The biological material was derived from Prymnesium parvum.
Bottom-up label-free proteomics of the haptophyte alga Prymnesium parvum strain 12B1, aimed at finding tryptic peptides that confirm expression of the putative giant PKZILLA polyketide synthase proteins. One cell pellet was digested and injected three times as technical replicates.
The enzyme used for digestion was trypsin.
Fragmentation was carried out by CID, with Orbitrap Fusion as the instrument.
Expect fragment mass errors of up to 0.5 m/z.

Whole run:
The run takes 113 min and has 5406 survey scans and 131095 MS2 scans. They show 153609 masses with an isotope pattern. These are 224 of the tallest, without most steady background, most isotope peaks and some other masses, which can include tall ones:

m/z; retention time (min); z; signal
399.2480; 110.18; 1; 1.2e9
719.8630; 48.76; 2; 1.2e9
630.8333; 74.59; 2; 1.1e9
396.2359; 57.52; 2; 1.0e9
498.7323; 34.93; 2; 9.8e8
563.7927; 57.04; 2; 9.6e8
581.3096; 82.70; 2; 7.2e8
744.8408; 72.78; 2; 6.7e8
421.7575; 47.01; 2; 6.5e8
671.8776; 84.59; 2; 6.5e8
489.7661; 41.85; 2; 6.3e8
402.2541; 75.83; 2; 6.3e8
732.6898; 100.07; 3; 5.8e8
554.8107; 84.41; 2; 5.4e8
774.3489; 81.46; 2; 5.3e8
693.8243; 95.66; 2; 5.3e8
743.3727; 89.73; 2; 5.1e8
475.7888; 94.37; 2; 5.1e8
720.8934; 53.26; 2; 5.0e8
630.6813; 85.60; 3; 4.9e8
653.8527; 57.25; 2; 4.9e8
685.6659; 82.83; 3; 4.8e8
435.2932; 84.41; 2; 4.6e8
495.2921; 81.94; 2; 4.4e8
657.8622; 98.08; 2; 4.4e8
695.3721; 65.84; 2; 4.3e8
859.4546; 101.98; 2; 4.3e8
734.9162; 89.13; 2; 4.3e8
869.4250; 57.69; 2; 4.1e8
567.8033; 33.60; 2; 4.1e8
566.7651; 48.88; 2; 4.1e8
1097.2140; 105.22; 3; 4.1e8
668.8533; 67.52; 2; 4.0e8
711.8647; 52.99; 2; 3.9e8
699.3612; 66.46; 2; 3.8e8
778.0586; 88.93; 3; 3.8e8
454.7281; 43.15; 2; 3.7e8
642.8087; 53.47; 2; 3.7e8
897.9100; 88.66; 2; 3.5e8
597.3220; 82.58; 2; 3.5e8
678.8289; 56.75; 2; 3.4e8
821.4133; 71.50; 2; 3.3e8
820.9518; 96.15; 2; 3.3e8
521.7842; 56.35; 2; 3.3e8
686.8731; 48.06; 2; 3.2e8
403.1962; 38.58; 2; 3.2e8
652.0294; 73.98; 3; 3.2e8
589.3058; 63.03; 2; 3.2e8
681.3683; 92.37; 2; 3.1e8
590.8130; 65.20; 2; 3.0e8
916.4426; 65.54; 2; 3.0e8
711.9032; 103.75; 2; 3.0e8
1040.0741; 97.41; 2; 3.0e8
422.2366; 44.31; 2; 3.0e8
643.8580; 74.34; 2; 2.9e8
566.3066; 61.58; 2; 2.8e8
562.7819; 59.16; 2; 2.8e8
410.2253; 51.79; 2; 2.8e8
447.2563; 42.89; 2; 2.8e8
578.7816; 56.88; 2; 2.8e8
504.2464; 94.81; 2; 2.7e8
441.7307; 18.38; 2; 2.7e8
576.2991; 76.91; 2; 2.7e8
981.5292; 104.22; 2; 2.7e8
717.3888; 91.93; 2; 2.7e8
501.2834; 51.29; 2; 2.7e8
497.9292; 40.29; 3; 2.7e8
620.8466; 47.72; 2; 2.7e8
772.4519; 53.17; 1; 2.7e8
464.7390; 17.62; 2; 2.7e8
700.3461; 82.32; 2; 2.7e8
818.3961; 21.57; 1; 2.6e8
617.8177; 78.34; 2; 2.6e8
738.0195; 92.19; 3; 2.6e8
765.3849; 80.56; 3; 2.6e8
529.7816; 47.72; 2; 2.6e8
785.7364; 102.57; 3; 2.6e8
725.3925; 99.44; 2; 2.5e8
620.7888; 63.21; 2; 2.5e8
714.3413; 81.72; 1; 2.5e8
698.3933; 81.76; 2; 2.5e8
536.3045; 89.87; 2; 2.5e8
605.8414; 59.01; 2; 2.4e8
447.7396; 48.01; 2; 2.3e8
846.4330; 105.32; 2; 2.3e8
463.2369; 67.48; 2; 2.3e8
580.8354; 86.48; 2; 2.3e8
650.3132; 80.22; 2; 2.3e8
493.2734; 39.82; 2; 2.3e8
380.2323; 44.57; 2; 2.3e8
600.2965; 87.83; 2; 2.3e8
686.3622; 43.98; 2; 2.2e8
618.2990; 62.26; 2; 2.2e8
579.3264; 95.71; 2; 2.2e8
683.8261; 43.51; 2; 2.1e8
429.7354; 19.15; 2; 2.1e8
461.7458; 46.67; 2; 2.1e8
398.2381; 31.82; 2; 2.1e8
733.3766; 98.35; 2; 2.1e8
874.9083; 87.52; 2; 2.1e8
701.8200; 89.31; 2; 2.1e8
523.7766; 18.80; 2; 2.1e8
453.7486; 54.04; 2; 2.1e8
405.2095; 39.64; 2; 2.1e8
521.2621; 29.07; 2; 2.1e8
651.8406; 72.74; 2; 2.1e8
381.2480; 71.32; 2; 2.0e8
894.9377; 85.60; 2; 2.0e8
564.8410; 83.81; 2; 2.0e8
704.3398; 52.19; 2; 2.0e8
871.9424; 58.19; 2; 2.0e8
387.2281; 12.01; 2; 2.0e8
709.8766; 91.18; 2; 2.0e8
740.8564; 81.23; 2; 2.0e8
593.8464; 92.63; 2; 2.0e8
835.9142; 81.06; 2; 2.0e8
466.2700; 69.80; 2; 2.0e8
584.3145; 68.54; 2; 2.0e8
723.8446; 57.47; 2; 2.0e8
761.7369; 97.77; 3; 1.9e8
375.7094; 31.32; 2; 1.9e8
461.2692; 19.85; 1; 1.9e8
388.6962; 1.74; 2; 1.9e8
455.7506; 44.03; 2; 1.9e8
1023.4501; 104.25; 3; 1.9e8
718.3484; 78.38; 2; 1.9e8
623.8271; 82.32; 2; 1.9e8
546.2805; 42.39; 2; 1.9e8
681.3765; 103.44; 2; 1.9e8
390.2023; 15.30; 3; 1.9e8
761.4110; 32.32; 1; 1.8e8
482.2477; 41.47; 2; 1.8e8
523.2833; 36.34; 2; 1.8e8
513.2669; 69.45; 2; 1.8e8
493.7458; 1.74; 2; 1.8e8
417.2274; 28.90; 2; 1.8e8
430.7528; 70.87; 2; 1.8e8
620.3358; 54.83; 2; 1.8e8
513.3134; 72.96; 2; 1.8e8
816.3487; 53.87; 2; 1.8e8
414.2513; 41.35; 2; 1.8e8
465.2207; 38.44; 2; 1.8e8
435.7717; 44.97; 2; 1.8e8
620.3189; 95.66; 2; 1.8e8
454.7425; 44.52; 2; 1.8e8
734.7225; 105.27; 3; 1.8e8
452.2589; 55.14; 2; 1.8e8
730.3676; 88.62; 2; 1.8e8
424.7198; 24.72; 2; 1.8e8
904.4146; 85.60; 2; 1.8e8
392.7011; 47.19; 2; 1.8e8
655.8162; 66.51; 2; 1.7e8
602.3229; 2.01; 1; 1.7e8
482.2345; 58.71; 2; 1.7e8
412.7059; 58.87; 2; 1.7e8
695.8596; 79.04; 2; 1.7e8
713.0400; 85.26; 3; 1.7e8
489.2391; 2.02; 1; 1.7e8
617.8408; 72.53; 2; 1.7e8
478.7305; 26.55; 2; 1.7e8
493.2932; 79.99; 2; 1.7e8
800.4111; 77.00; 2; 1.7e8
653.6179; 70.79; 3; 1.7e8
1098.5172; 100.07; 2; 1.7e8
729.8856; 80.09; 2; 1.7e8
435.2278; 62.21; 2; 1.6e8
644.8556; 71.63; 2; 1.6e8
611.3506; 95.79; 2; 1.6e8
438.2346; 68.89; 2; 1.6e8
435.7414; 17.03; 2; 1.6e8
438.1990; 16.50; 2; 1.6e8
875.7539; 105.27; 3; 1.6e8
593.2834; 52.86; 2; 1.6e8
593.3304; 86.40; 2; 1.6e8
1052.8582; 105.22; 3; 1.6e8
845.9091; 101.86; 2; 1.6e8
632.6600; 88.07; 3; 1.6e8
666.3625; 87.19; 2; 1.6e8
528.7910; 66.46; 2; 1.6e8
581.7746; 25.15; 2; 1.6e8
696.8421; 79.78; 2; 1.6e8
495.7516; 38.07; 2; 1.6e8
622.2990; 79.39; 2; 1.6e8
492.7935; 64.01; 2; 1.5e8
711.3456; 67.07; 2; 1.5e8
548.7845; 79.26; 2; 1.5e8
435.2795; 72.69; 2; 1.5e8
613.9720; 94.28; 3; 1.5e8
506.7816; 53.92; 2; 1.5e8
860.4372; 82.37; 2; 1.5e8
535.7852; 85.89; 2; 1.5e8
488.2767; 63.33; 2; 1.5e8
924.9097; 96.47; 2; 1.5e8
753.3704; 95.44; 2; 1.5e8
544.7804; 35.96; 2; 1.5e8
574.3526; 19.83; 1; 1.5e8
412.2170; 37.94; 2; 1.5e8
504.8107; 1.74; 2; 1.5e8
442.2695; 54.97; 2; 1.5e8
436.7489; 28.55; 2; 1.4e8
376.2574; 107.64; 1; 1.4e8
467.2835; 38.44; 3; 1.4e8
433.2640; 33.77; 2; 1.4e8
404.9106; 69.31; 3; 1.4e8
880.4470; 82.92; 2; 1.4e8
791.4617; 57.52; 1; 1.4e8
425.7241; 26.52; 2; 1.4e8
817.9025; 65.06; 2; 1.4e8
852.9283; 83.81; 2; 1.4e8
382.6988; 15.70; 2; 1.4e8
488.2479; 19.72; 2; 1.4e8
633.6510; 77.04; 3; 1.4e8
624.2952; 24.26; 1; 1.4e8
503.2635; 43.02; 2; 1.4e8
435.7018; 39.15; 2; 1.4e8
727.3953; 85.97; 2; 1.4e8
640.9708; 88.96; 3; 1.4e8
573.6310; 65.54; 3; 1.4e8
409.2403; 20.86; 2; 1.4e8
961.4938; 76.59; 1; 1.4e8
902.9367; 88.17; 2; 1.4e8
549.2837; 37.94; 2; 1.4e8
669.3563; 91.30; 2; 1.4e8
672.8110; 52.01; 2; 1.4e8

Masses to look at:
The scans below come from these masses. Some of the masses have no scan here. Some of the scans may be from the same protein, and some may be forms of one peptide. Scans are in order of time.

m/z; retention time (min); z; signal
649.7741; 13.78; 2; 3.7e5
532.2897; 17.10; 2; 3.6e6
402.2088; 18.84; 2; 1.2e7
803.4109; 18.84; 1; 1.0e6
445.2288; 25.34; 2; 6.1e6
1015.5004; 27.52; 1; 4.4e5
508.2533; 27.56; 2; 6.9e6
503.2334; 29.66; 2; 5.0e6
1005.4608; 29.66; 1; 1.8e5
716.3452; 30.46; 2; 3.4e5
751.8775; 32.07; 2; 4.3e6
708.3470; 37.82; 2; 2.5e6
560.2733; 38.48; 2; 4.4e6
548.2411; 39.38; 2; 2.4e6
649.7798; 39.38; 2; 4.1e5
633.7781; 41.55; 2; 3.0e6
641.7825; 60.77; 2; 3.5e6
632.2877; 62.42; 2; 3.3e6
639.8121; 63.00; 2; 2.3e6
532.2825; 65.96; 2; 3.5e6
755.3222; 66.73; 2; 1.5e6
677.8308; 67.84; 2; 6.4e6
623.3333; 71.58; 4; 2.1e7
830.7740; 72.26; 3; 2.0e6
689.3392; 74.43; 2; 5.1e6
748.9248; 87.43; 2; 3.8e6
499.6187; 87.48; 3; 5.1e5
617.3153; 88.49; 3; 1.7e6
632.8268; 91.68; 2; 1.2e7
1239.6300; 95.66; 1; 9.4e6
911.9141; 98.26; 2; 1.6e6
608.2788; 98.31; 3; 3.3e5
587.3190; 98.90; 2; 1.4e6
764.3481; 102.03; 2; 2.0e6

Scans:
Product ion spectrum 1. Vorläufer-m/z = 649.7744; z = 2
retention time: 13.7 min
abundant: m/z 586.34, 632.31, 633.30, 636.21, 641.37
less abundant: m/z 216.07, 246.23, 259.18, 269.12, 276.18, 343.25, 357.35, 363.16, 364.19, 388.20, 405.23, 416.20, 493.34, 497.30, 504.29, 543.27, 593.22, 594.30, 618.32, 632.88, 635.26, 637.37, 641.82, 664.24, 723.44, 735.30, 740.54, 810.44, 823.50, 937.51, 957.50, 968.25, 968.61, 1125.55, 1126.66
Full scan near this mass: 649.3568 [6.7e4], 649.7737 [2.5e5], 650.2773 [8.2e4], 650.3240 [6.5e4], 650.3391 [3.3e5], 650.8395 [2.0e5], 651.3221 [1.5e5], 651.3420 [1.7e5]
Matched peaks: 246.23 -> y2; 216.07 -> b3; 363.16 -> b4; 636.21 -> b7; 618.32 -> b7-H2O; 637.37 -> b7 isotope
Suggested sequence: SGAM(+15.99)DSAAM(+15.99)QAAR (confidence 90%)

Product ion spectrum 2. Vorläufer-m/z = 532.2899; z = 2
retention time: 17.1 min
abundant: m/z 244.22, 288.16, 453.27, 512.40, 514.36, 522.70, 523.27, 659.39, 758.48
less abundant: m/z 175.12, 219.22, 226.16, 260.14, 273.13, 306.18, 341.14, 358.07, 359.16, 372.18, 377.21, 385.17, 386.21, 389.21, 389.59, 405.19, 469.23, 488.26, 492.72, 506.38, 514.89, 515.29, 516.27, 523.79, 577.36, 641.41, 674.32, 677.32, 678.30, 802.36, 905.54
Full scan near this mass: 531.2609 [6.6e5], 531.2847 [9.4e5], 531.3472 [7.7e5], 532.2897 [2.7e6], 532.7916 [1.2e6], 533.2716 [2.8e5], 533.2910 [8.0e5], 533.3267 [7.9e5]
Matched peaks: 244.22 -> y2; 372.18 -> y3; 659.39 -> y6; 758.48 -> y7; 905.54 -> y8; 453.27 -> y8++; 306.18 -> b3; 405.19 -> b4; 226.16 -> y2-H2O; 641.41 -> y6-H2O; 288.16 -> b3-H2O; 674.32 -> b7-H2O; 802.36 -> b8-H2O; 377.21 -> a4; 523.27 -> p-H2O++
Suggested sequence: GTFVEGTKPK (confidence 99%)

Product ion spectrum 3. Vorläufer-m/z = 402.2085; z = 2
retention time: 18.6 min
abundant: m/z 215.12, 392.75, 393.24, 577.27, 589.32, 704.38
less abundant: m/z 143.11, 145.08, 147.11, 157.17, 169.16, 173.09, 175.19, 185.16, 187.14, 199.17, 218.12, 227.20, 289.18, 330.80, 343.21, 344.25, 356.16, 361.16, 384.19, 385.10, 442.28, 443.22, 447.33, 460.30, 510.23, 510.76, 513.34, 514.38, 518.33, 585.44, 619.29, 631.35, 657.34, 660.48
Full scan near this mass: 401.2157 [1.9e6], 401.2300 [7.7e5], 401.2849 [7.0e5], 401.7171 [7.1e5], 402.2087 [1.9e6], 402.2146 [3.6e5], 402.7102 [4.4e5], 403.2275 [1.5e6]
Matched peaks: 147.11 -> y1; 218.12 -> y2; 460.30 -> y4; 589.32 -> y5; 704.38 -> y6; 215.12 -> b2; 344.25 -> b3; 657.34 -> b6; 442.28 -> y4-H2O; 187.14 -> a2; 393.24 -> p-H2O++
Suggested sequence: VDEEIAK (confidence 99%)

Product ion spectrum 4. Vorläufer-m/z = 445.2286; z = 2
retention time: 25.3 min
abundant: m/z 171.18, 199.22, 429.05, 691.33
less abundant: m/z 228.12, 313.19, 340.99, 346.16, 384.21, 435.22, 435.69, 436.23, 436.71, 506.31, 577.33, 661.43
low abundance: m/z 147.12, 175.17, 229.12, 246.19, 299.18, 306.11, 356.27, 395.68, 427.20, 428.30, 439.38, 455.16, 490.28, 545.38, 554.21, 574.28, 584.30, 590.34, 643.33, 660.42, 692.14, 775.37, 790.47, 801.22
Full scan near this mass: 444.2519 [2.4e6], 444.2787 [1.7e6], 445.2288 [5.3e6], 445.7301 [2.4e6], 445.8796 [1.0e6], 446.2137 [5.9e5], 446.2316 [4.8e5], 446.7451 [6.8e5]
Matched peaks: 175.17 -> y1; 306.11 -> y2; 435.22 -> y3; 506.31 -> y4; 577.33 -> y5; 691.33 -> y6; 346.16 -> y6++; 790.47 -> y7; 395.68 -> y7++; 199.22 -> b2; 313.19 -> b3; 384.21 -> b4; 455.16 -> b5; 584.30 -> b6; 171.18 -> a2; 356.27 -> a4; 436.23 -> p-H2O++; 692.14 -> y6 isotope
Suggested sequence: VVNAAEMR (confidence 99%)

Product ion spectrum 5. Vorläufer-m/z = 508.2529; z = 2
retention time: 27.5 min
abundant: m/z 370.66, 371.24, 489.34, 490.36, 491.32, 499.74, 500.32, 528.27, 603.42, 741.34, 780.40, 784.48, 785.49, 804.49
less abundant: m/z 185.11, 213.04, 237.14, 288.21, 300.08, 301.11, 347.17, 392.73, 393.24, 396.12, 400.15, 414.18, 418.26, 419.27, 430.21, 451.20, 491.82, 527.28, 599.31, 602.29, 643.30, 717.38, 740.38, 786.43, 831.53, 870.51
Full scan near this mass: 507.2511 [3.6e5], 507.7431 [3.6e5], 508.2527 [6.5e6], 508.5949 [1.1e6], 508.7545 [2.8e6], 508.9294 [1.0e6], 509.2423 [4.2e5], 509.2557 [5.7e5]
Matched peaks: 347.17 -> y3; 418.26 -> y4; 489.34 -> y5; 602.29 -> y6; 213.04 -> b2; 300.08 -> b3; 414.18 -> b4; 527.28 -> b5; 740.38 -> b8; 396.12 -> b4-H2O; 185.11 -> a2; 499.74 -> p-H2O++
Suggested sequence: DPSNIAAAEK (confidence 99%)

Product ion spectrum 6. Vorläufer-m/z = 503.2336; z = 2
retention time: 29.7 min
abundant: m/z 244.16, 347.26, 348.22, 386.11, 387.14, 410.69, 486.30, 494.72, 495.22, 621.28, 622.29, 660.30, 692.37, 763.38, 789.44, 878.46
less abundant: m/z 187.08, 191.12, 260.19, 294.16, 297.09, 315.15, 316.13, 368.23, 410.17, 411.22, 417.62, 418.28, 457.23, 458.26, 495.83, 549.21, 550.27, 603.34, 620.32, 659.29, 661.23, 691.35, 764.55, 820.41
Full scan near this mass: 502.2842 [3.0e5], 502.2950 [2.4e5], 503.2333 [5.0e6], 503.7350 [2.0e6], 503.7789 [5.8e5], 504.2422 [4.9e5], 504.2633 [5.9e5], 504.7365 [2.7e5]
Matched peaks: 347.26 -> y3; 418.28 -> y4; 549.21 -> y5; 620.32 -> y6; 691.35 -> y7; 244.16 -> b3; 315.15 -> b4; 386.11 -> b5; 457.23 -> b6; 659.29 -> b8; 603.34 -> y6-NH3; 297.09 -> b4-H2O; 368.23 -> b5-H2O; 494.72 -> p-H2O++; 495.22 -> p-NH3++
Suggested sequence: GDAAAAMAEAK (confidence 99%)

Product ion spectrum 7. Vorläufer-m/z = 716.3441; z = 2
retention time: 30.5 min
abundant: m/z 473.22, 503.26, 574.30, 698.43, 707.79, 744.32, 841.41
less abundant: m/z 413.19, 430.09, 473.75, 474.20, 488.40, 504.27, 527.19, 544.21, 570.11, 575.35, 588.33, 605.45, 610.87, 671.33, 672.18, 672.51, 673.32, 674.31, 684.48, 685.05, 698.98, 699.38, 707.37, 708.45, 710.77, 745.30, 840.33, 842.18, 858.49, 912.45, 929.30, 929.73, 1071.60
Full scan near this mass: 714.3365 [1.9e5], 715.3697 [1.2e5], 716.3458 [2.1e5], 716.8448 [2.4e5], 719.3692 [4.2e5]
Matched peaks: 503.26 -> y5; 574.30 -> y6; 673.32 -> y7; 744.32 -> y8; 1071.60 -> y12; 858.49 -> b9; 527.19 -> y12-H2O++; 671.33 -> b7-NH3; 840.33 -> b9-H2O; 841.41 -> b9-NH3; 912.45 -> b10-NH3; 707.79 -> p-H2O++; 575.35 -> y6 isotope; 745.30 -> y8 isotope
Suggested sequence: M(+15.99)VNGNGVAVAPDGSK (confidence 90%)

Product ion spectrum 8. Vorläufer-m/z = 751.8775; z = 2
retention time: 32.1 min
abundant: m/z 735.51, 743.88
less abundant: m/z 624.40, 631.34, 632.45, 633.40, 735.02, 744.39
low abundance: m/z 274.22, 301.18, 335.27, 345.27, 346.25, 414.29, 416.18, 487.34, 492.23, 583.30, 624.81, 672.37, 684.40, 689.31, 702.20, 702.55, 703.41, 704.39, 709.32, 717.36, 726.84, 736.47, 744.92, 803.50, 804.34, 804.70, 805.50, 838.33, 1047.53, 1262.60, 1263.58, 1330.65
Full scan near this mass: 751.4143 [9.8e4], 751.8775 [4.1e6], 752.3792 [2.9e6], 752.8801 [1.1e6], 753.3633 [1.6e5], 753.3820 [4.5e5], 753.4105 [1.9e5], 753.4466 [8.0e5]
Matched peaks: 274.22 -> y2; 345.27 -> y3; 416.18 -> y4; 487.34 -> y5; 702.55 -> y8; 803.50 -> y9; 684.40 -> y8-H2O; 672.37 -> a6
Suggested sequence: QLESNQTAGSAAAVR (confidence 90%)

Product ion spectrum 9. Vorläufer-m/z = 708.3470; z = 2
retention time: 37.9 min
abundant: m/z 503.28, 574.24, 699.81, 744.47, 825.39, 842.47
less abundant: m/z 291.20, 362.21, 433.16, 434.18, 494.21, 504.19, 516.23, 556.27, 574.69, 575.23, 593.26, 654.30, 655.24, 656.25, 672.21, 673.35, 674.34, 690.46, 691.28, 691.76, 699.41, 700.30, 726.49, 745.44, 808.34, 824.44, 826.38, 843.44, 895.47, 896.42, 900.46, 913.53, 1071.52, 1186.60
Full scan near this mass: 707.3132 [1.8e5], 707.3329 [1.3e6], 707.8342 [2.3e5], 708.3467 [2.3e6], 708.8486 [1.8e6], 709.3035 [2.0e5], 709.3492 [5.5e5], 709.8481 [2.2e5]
Compared with scan 7, this peptide measures about 15.99 Da lighter. The peaks in common include that scan's y5, y6, y7, y8 and y12. Shifted by that mass: that scan's b9 to 842.47.
Matched peaks: 291.20 -> y3; 503.28 -> y5; 574.24 -> y6; 673.35 -> y7; 744.47 -> y8; 843.44 -> y9; 900.46 -> y10; 1071.52 -> y12; 593.26 -> y13++; 516.23 -> b5; 672.21 -> b7; 842.47 -> b9; 913.53 -> b10; 654.30 -> b7-H2O; 655.24 -> b7-NH3; 824.44 -> b9-H2O; 825.39 -> b9-NH3; 895.47 -> b10-H2O; 896.42 -> b10-NH3; 699.81 -> p-H2O++; 504.19 -> y5 isotope; 674.34 -> y7 isotope; 745.44 -> y8 isotope; 826.38 -> b9-NH3 isotope
Suggested sequence: MVNGNGVAVAPDGSK (confidence 99%)

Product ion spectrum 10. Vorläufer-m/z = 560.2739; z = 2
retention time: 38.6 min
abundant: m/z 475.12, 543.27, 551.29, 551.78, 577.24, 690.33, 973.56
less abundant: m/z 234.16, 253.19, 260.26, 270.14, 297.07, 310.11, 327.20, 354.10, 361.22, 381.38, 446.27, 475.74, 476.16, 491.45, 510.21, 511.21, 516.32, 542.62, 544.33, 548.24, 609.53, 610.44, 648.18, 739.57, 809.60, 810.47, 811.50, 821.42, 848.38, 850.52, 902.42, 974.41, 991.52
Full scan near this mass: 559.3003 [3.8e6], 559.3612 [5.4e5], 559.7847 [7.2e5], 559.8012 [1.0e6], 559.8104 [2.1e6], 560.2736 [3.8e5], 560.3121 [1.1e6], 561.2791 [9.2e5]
Matched peaks: 361.22 -> y3; 476.16 -> y4; 577.24 -> y5; 690.33 -> y6; 821.42 -> y7; 475.12 -> y8++; 543.27 -> b5; 551.29 -> p-H2O++; 544.33 -> b5 isotope
Suggested sequence: VAQMITDEGR (confidence 99%)

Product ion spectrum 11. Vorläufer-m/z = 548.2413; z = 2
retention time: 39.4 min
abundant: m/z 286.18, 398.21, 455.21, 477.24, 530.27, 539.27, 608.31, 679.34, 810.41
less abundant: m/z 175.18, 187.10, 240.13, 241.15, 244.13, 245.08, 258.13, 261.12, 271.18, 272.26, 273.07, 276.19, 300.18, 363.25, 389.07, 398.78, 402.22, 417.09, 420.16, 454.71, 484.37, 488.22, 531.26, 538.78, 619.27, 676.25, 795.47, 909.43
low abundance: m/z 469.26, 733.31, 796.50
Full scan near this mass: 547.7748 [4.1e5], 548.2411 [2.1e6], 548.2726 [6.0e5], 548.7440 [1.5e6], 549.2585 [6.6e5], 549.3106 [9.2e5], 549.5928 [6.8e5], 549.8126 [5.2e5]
Matched peaks: 276.19 -> y2; 363.25 -> y3; 420.16 -> y4; 477.24 -> y5; 608.31 -> y6; 679.34 -> y7; 810.41 -> y8; 909.43 -> y9; 455.21 -> y9++; 187.10 -> b2; 286.18 -> b3; 417.09 -> b4; 488.22 -> b5; 619.27 -> b6; 676.25 -> b7; 733.31 -> b8; 402.22 -> y4-H2O; 389.07 -> a4; 258.13 -> a3 or y2-H2O; 539.27 -> p-H2O++
Suggested sequence: DAVMAMGGSEK (confidence 99%)

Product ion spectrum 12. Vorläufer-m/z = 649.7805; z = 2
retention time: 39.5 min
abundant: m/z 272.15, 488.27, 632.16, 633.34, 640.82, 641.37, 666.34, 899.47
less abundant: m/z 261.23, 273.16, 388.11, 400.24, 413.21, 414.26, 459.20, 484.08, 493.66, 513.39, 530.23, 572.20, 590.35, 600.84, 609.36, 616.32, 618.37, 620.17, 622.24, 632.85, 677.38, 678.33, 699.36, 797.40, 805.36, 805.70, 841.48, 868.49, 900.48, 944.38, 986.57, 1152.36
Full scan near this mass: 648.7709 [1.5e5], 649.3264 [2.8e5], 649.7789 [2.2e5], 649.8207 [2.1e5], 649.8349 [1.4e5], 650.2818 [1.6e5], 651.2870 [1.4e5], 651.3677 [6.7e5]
Matched peaks: 609.36 -> y5; 666.34 -> y6; 797.40 -> y7; 868.49 -> y8; 805.36 -> b8; 1152.36 -> b11; 413.21 -> b4-H2O; 640.82 -> p-H2O++
Suggested sequence: ETEAAMGDM(+15.99)LSK (confidence 99%)

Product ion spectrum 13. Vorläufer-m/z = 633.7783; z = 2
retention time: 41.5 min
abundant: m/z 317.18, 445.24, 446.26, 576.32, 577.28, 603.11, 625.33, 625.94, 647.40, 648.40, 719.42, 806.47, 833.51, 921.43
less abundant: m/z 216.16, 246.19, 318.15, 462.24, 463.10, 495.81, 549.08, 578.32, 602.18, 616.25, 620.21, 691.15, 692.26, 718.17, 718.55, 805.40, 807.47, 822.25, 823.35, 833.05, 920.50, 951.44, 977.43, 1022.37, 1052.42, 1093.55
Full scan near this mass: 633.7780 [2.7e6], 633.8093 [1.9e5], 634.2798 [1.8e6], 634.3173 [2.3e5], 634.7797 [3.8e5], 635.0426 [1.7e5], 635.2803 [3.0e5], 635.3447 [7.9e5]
Matched peaks: 246.19 -> y2; 317.18 -> y3; 445.24 -> y4; 576.32 -> y5; 647.40 -> y6; 805.40 -> y8; 920.50 -> y9; 216.16 -> b3; 462.24 -> b5; 549.08 -> b6; 620.21 -> b7; 691.15 -> b8; 822.25 -> b9; 602.18 -> b7-H2O
Suggested sequence: SGAMDSAAMQAAR (confidence 99%)

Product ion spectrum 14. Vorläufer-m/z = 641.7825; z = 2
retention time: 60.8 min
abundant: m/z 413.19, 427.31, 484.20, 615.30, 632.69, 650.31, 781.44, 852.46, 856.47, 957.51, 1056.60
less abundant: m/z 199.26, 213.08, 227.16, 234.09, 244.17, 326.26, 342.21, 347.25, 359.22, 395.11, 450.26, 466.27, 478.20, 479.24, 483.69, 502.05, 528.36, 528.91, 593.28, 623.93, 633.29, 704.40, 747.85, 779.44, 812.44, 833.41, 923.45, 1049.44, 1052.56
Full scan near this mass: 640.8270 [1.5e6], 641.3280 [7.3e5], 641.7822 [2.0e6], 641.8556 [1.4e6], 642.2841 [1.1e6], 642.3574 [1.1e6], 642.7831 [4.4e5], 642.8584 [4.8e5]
Relative to scan 12, the neutral mass is about 16.00 Da lighter. Shifted by that mass: that scan's y5 to 593.28, y6 to 650.31, y7 to 781.44, y8 to 852.46.
Matched peaks: 234.09 -> y2; 347.25 -> y3; 478.20 -> y4; 593.28 -> y5; 650.31 -> y6; 781.44 -> y7; 852.46 -> y8; 923.45 -> y9; 1052.56 -> y10; 502.05 -> b5; 1049.44 -> b10; 213.08 -> b2-H2O; 342.21 -> b3-H2O; 413.19 -> b4-H2O; 484.20 -> b5-H2O; 615.30 -> b6-H2O; 632.69 -> p-H2O++
Suggested sequence: ETEAAMGDMLSK (confidence 99%)

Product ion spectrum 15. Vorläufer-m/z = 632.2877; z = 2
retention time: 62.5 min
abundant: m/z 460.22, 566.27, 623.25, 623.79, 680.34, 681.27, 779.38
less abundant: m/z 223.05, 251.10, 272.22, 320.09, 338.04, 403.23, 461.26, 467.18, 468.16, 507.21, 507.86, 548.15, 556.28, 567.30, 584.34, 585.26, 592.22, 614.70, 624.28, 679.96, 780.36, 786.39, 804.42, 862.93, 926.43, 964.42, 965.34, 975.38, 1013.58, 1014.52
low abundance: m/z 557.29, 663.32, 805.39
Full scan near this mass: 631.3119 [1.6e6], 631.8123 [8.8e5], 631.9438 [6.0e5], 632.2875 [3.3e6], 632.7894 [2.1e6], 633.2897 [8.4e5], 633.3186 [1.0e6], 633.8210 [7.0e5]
Matched peaks: 403.23 -> y3; 460.22 -> y4; 680.34 -> y6; 779.38 -> y7; 926.43 -> y8; 1013.58 -> y9; 507.21 -> y9++; 251.10 -> b2; 338.04 -> b3; 584.34 -> b5; 804.42 -> b7; 975.38 -> b9; 272.22 -> y2-NH3; 663.32 -> y6-NH3; 320.09 -> b3-H2O; 467.18 -> b4-H2O; 566.27 -> b5-H2O; 786.39 -> b7-H2O; 223.05 -> a2; 556.28 -> a5; 461.26 -> y4 isotope; 585.26 -> b5 isotope; 681.27 -> y6 isotope; 780.36 -> y7 isotope; 805.39 -> b7 isotope; 1014.52 -> y9 isotope
Suggested sequence: SYSFVGYGNNR (confidence 99%)

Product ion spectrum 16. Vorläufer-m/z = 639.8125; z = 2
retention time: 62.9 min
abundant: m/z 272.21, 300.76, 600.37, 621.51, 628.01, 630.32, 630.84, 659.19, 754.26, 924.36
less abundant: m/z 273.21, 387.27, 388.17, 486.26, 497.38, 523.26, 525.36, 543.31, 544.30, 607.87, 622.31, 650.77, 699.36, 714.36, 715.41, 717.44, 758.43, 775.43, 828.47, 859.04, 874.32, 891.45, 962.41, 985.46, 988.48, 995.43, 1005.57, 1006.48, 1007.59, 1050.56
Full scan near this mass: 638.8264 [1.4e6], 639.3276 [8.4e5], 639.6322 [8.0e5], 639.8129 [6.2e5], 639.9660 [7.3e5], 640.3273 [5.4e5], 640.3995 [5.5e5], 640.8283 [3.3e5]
Matched peaks: 754.26 -> y6; 924.36 -> y8; 995.43 -> y9; 525.36 -> b6; 985.46 -> b10; 630.32 -> p-H2O++
Suggested sequence: LGLAGISEEDM(+15.99)K (confidence 90%)

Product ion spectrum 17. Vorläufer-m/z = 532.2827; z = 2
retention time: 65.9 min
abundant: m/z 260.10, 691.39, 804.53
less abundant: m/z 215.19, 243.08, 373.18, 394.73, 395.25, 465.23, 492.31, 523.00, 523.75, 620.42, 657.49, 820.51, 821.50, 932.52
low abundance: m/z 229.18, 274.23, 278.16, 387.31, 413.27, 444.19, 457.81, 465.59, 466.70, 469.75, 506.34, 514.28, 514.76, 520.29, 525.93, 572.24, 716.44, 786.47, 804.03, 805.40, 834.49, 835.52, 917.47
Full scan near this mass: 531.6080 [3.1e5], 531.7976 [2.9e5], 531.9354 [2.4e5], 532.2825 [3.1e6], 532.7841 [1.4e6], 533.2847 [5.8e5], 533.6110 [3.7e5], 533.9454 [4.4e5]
Matched peaks: 278.16 -> y2; 492.31 -> y4; 620.42 -> y5; 691.39 -> y6; 804.53 -> y7; 932.52 -> y8; 260.10 -> b2; 373.18 -> b3; 444.19 -> b4; 572.24 -> b5; 917.47 -> b8; 243.08 -> b2-NH3; 523.00 -> p-H2O++; 805.40 -> y7 isotope
Suggested sequence: MQIAQTLMK (confidence 99%)

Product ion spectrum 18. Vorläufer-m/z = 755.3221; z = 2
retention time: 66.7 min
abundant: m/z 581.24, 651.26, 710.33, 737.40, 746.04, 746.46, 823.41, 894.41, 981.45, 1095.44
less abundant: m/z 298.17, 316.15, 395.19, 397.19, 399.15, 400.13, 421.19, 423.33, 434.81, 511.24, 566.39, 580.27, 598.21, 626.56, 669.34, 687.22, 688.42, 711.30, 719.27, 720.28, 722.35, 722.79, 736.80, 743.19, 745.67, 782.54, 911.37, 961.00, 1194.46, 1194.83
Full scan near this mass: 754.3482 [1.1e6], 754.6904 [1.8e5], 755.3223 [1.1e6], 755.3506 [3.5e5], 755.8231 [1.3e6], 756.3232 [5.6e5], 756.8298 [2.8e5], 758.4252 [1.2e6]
Matched peaks: 421.19 -> y4; 581.24 -> y5; 710.33 -> y6; 823.41 -> y7; 894.41 -> y8; 981.45 -> y9; 1095.44 -> y10; 1194.46 -> y11; 316.15 -> b2; 687.22 -> b6; 298.17 -> b2-H2O; 397.19 -> b3-H2O; 511.24 -> b4-H2O; 598.21 -> b5-H2O; 669.34 -> b6-H2O; 911.37 -> b8-H2O; 746.46 -> p-H2O++; 688.42 -> b6 isotope; 711.30 -> y6 isotope
Suggested sequence: EWVNSALEC(+57.02)C(+57.02)GGK (confidence 99%)

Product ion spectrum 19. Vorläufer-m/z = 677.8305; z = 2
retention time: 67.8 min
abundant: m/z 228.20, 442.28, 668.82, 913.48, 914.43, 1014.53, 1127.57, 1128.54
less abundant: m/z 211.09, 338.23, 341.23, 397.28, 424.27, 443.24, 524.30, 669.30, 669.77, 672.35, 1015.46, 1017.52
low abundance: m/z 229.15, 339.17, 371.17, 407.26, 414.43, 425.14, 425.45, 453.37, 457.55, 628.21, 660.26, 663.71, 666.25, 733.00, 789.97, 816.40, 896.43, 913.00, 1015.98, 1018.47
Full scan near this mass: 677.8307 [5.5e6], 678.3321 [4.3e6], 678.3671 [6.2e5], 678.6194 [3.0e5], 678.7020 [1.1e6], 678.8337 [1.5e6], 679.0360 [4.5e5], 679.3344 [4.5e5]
Matched peaks: 338.23 -> y2; 453.37 -> y3; 524.30 -> y4; 816.40 -> y6; 913.48 -> y7; 1014.53 -> y8; 1127.57 -> y9; 228.20 -> b2; 341.23 -> b3; 442.28 -> b4; 1017.52 -> b9; 896.43 -> y7-NH3; 211.09 -> b2-NH3; 424.27 -> b4-H2O; 414.43 -> a4; 668.82 -> p-H2O++; 443.24 -> b4 isotope; 914.43 -> y7 isotope; 1015.46 -> y8 isotope; 1018.47 -> b9 isotope; 1128.54 -> y9 isotope
Suggested sequence: VQLTPYEADYR (confidence 99%)

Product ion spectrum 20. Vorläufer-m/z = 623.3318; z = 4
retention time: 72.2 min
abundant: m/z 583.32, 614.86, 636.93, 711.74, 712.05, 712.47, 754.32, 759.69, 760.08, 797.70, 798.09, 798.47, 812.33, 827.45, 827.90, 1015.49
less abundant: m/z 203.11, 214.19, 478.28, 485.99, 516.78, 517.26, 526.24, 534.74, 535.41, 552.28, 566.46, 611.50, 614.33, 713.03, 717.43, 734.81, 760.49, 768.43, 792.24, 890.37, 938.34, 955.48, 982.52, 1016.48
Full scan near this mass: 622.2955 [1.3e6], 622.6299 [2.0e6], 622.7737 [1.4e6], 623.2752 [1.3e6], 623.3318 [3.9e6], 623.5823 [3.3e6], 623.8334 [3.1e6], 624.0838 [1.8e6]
Matched peaks: 712.05 -> y13++; 768.43 -> y14++; 890.37 -> y16++; 636.93 -> y17+++; 717.43 -> y19+++; 760.08 -> y20+++; 798.09 -> y21+++; 214.19 -> b2; 583.32 -> b5; 955.48 -> b8; 478.28 -> b8++; 534.74 -> b9++
Suggested sequence: VNQQIKDELPVHTQEASLELAK (confidence 90%)

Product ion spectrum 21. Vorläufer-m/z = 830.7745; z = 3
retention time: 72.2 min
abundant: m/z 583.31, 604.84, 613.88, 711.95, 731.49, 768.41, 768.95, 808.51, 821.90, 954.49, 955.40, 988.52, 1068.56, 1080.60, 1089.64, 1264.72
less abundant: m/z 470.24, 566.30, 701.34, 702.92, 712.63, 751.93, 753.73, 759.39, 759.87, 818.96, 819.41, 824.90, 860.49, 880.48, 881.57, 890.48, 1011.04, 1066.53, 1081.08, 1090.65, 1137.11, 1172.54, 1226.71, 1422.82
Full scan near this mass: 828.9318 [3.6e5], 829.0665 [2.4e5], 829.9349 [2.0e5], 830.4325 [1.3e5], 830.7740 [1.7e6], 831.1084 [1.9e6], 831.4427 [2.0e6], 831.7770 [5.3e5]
Same neutral mass as scan 20, at another charge and at about the same time. The peaks in common include scan 20's b5, b8, y13++, y14++ and y16++.
Matched peaks: 731.49 -> y7; 860.49 -> y8; 988.52 -> y9; 1089.64 -> y10; 1226.71 -> y11; 613.88 -> y11++; 1422.82 -> y13; 711.95 -> y13++; 768.41 -> y14++; 890.48 -> y16++; 954.49 -> y17++; 1011.04 -> y18++; 470.24 -> b4; 583.31 -> b5; 955.40 -> b8; 1068.56 -> b9; 1264.72 -> b11; 701.34 -> b12++; 751.93 -> b13++; 880.48 -> b15++; 1080.60 -> b19++; 1137.11 -> b20++; 1172.54 -> b21++; 702.92 -> y13-H2O++; 759.39 -> y14-H2O++; 566.30 -> b5-NH3; 808.51 -> b7-H2O; 824.90 -> p-H2O+++; 1090.65 -> y10 isotope
Suggested sequence: VNQQIKDELPVHTQEASLELAK (confidence 99%)

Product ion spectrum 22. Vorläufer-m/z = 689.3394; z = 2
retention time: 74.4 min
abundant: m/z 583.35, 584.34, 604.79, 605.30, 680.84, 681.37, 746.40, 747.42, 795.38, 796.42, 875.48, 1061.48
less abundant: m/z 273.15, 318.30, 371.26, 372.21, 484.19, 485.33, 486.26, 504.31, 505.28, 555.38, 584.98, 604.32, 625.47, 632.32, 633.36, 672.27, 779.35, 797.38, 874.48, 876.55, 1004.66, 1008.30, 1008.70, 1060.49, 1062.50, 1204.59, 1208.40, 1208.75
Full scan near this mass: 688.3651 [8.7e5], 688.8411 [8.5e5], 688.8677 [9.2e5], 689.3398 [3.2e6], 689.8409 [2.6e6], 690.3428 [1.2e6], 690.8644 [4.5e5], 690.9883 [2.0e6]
Matched peaks: 371.26 -> y3; 583.35 -> y5; 746.40 -> y6; 874.48 -> y7; 1060.49 -> y9; 318.30 -> b3; 504.31 -> b5; 632.32 -> b6; 795.38 -> b7; 875.48 -> b8-NH3; 486.26 -> y4 or b5-H2O; 604.32 -> y10++ or a6; 505.28 -> b5 isotope; 876.55 -> b8-NH3 isotope
Suggested sequence: AVFGEQYPDPVR (confidence 99%)

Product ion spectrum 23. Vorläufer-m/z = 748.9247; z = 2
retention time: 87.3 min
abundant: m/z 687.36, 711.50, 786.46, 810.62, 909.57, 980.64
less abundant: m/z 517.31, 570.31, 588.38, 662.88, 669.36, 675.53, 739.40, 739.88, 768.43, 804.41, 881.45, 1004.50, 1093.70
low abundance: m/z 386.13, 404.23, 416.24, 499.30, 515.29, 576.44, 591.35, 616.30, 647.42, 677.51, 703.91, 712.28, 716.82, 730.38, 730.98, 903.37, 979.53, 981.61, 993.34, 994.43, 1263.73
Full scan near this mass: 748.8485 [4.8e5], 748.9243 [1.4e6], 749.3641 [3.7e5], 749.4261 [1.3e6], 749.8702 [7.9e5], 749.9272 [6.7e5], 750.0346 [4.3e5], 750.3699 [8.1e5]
Matched peaks: 711.50 -> y7; 810.62 -> y8; 909.57 -> y9; 980.64 -> y10; 1093.70 -> y11; 662.88 -> y13++; 404.23 -> b4; 588.38 -> b6; 687.36 -> b7; 786.46 -> b8; 1263.73 -> b13; 386.13 -> b4-H2O; 499.30 -> b5-H2O; 570.31 -> b6-H2O; 669.36 -> b7-H2O; 768.43 -> b8-H2O; 517.31 -> b5 or y5; 739.88 -> p-H2O++; 981.61 -> y10 isotope
Suggested sequence: TAC(+57.02)ALAVVPPALVSK (confidence 99%)

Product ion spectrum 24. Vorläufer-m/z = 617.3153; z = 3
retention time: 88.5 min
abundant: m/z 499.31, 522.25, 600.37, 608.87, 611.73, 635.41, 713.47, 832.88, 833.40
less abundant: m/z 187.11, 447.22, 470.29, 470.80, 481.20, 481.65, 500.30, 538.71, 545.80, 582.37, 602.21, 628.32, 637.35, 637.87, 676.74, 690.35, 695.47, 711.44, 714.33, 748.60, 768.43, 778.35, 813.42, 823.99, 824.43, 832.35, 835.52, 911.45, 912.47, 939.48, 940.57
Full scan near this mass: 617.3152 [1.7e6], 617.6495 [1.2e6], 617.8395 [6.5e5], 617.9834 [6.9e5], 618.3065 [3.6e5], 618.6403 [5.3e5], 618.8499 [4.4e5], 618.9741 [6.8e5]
Matched peaks: 711.44 -> y12++; 628.32 -> b6; 940.57 -> b9; 470.80 -> b9++; 713.47 -> a7; 600.37 -> a6 or b11++
Suggested sequence: AELDAQLKAMEEKFAR (confidence 30%)

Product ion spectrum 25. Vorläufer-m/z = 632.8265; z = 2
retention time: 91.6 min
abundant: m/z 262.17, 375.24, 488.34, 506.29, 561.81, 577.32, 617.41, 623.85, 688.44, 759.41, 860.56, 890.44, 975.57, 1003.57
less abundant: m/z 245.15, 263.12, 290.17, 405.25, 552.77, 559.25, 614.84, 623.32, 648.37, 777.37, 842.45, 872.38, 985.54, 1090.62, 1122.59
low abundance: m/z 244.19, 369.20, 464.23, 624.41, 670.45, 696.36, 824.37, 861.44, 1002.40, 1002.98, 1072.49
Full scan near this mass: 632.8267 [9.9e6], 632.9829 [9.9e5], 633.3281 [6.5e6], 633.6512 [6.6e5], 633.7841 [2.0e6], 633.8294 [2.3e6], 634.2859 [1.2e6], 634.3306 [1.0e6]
Matched peaks: 375.24 -> y3; 488.34 -> y4; 617.41 -> y5; 688.44 -> y6; 759.41 -> y7; 860.56 -> y8; 975.57 -> y9; 1122.59 -> y10; 561.81 -> y10++; 290.17 -> b3; 405.25 -> b4; 506.29 -> b5; 577.32 -> b6; 648.37 -> b7; 777.37 -> b8; 890.44 -> b9; 1003.57 -> b10; 1090.62 -> b11; 244.19 -> y2-H2O; 245.15 -> y2-NH3; 670.45 -> y6-H2O; 842.45 -> y8-H2O; 552.77 -> y10-H2O++; 559.25 -> b6-H2O; 872.38 -> b9-H2O; 985.54 -> b10-H2O; 1072.49 -> b11-H2O; 262.17 -> y2 or a3; 623.85 -> p-H2O++; 861.44 -> y8 isotope
Suggested sequence: AAFDTAAELLSR (confidence 99%)

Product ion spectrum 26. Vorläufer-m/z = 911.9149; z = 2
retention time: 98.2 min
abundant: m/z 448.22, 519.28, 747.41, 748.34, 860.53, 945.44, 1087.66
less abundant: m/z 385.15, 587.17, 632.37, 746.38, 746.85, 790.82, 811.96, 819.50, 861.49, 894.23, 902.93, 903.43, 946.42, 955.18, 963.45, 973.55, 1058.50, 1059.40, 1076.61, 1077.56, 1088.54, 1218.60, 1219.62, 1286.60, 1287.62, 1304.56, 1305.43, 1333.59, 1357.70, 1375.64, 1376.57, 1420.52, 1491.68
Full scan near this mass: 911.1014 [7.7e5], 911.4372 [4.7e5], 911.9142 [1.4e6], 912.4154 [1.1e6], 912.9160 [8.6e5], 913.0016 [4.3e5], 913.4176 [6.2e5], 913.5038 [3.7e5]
Matched peaks: 448.22 -> y4; 519.28 -> y5; 632.37 -> y6; 747.41 -> y7; 860.53 -> y8; 973.55 -> y9; 1087.66 -> y10; 1218.60 -> y11; 1333.59 -> y12; 790.82 -> y14++; 963.45 -> b8; 1076.61 -> b9; 1304.56 -> b11; 1375.64 -> b12; 385.15 -> b3-H2O; 587.17 -> b5-H2O; 945.44 -> b8-H2O; 1058.50 -> b9-H2O; 1286.60 -> b11-H2O; 1287.62 -> b11-NH3; 1357.70 -> b12-H2O; 1491.68 -> a14; 902.93 -> p-H2O++; 748.34 -> y7 isotope; 861.49 -> y8 isotope; 1077.56 -> b9 isotope; 1088.54 -> y10 isotope; 1219.62 -> y11 isotope; 1305.43 -> b11 isotope; 1376.57 -> b12 isotope
Suggested sequence: EIC(+57.02)SDMNLIDLAGSER (confidence 99%)

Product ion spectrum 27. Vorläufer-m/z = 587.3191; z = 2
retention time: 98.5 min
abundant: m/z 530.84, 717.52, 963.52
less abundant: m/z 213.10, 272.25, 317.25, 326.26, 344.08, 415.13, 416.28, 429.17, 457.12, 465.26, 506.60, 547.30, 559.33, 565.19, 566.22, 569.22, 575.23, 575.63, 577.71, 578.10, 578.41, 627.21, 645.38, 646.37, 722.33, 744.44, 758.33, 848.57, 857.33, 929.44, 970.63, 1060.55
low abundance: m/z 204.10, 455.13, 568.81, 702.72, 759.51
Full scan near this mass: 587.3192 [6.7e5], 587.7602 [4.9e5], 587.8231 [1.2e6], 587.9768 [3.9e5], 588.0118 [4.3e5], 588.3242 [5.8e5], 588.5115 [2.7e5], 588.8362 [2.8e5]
Matched peaks: 204.10 -> y2; 317.25 -> y3; 416.28 -> y4; 547.30 -> y5; 646.37 -> y6; 717.52 -> y7; 848.57 -> y8; 963.52 -> y9; 1060.55 -> y10; 530.84 -> y10++; 326.26 -> b3; 457.12 -> b4; 627.21 -> b6; 758.33 -> b7; 857.33 -> b8; 970.63 -> b9; 429.17 -> a4; 578.41 -> p-H2O++
Suggested sequence: LPDMAVMVLGK (confidence 99%)

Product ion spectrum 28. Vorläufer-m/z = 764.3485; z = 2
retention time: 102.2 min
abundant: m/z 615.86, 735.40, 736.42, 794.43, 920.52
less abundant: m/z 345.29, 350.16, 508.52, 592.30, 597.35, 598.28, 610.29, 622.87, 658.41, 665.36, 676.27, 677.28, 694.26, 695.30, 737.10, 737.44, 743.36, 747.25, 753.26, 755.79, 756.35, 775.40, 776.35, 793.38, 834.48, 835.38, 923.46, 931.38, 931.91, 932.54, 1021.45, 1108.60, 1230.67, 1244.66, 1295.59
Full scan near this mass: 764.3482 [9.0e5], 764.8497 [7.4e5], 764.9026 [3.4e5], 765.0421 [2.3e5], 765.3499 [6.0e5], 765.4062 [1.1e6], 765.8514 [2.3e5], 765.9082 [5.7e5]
Matched peaks: 735.40 -> y6; 834.48 -> y7; 350.16 -> b3; 694.26 -> b6; 793.38 -> b7; 676.27 -> b6-H2O; 775.40 -> b7-H2O
Suggested sequence: SFDASWVPC(+57.02)MISK (confidence 90%)

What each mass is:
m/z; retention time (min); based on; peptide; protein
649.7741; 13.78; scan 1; SGAM(+15.99)DSAAM(+15.99)QAAR; Kinesin motor domain-containing protein (A0AB34K2N5)
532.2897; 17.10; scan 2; GTFVEGTKPK; Kinesin motor domain-containing protein (A0AB34K2N5)
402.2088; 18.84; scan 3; VDEEIAK; Kinesin motor domain-containing protein (A0AB34K2N5)
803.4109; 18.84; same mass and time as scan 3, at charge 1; VDEEIAK; Kinesin motor domain-containing protein (A0AB34K2N5)
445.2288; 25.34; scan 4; VVNAAEMR; Kinesin motor domain-containing protein (A0AB34K2N5)
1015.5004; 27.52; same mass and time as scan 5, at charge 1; DPSNIAAAEK; Alanine--tRNA ligase (A0AB34JSZ8)
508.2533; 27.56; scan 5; DPSNIAAAEK; Alanine--tRNA ligase (A0AB34JSZ8)
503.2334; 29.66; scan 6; GDAAAAMAEAK; Alanine--tRNA ligase (A0AB34JSZ8)
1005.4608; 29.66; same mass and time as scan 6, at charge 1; GDAAAAMAEAK; Alanine--tRNA ligase (A0AB34JSZ8)
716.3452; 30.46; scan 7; M(+15.99)VNGNGVAVAPDGSK; Kinesin motor domain-containing protein (A0AB34K2N5)
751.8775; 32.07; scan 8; QLESNQTAGSAAAVR; Kinesin motor domain-containing protein (A0AB34K2N5)
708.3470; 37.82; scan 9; MVNGNGVAVAPDGSK; Kinesin motor domain-containing protein (A0AB34K2N5)
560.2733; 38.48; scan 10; VAQMITDEGR; Kinesin motor domain-containing protein (A0AB34K2N5)
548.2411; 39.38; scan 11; DAVMAMGGSEK; Kinesin motor domain-containing protein (A0AB34K2N5)
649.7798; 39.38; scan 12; ETEAAMGDM(+15.99)LSK; Kinesin motor domain-containing protein (A0AB34K2N5)
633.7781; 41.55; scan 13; SGAMDSAAMQAAR; Kinesin motor domain-containing protein (A0AB34K2N5)
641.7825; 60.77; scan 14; ETEAAMGDMLSK; Kinesin motor domain-containing protein (A0AB34K2N5)
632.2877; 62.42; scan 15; SYSFVGYGNNR; Kinesin motor domain-containing protein (A0AB34K2N5)
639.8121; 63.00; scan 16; LGLAGISEEDM(+15.99)K; Kinesin motor domain-containing protein (A0AB34K2N5)
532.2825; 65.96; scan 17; MQIAQTLMK; Kinesin motor domain-containing protein (A0AB34K2N5)
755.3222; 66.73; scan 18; EWVNSALEC(+57.02)C(+57.02)GGK; Alanine--tRNA ligase (A0AB34JSZ8)
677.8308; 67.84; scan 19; VQLTPYEADYR; Kinesin motor domain-containing protein (A0AB34K2N5)
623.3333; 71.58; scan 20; VNQQIKDELPVHTQEASLELAK; Alanine--tRNA ligase (A0AB34JSZ8)
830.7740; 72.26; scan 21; VNQQIKDELPVHTQEASLELAK; Alanine--tRNA ligase (A0AB34JSZ8)
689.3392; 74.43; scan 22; AVFGEQYPDPVR; Alanine--tRNA ligase (A0AB34JSZ8)
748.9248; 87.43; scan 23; TAC(+57.02)ALAVVPPALVSK; Alanine--tRNA ligase (A0AB34JSZ8)
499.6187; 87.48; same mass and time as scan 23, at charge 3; TAC(+57.02)ALAVVPPALVSK; Alanine--tRNA ligase (A0AB34JSZ8)
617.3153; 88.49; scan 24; AELDAQLKAMEEKFAR (only a guess); Kinesin motor domain-containing protein (A0AB34K2N5), if the peptide is right
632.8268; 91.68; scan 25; AAFDTAAELLSR; Alanine--tRNA ligase (A0AB34JSZ8)
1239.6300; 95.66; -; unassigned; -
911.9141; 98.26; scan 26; EIC(+57.02)SDMNLIDLAGSER; Kinesin motor domain-containing protein (A0AB34K2N5)
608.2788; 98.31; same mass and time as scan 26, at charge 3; EIC(+57.02)SDMNLIDLAGSER; Kinesin motor domain-containing protein (A0AB34K2N5)
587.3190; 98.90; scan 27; LPDMAVMVLGK; Alanine--tRNA ligase (A0AB34JSZ8)
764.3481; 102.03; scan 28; SFDASWVPC(+57.02)MISK; Kinesin motor domain-containing protein (A0AB34K2N5)

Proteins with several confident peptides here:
- Scans 1, 2, 3, 4, 7, 8, 9, 10, 11, 12, 13, 14, 15, 16, 17, 19, 26 and 28: 15 peptides of Kinesin motor domain-containing protein (AB1Y20_009661, A0AB34K2N5). These scans cover residues 143-153, 214-223, 264-273, 276-291, 495-505, 622-633, 654-661, 713-725, 728-736, 769-780, 926-932, 1155-1165, 1353-1365, 1584-1598 and 1611-1625 of its 1630 residues. Scan 24 may belong here too.
- Scans 5, 6, 18, 20, 21, 22, 23, 25 and 27: 8 peptides of Alanine--tRNA ligase (AB1Y20_018732, A0AB34JSZ8). These scans cover residues 764-785, 792-803, 871-882, 935-945, 984-994, 997-1011, 1016-1028 and 1042-1051 of its 1061 residues.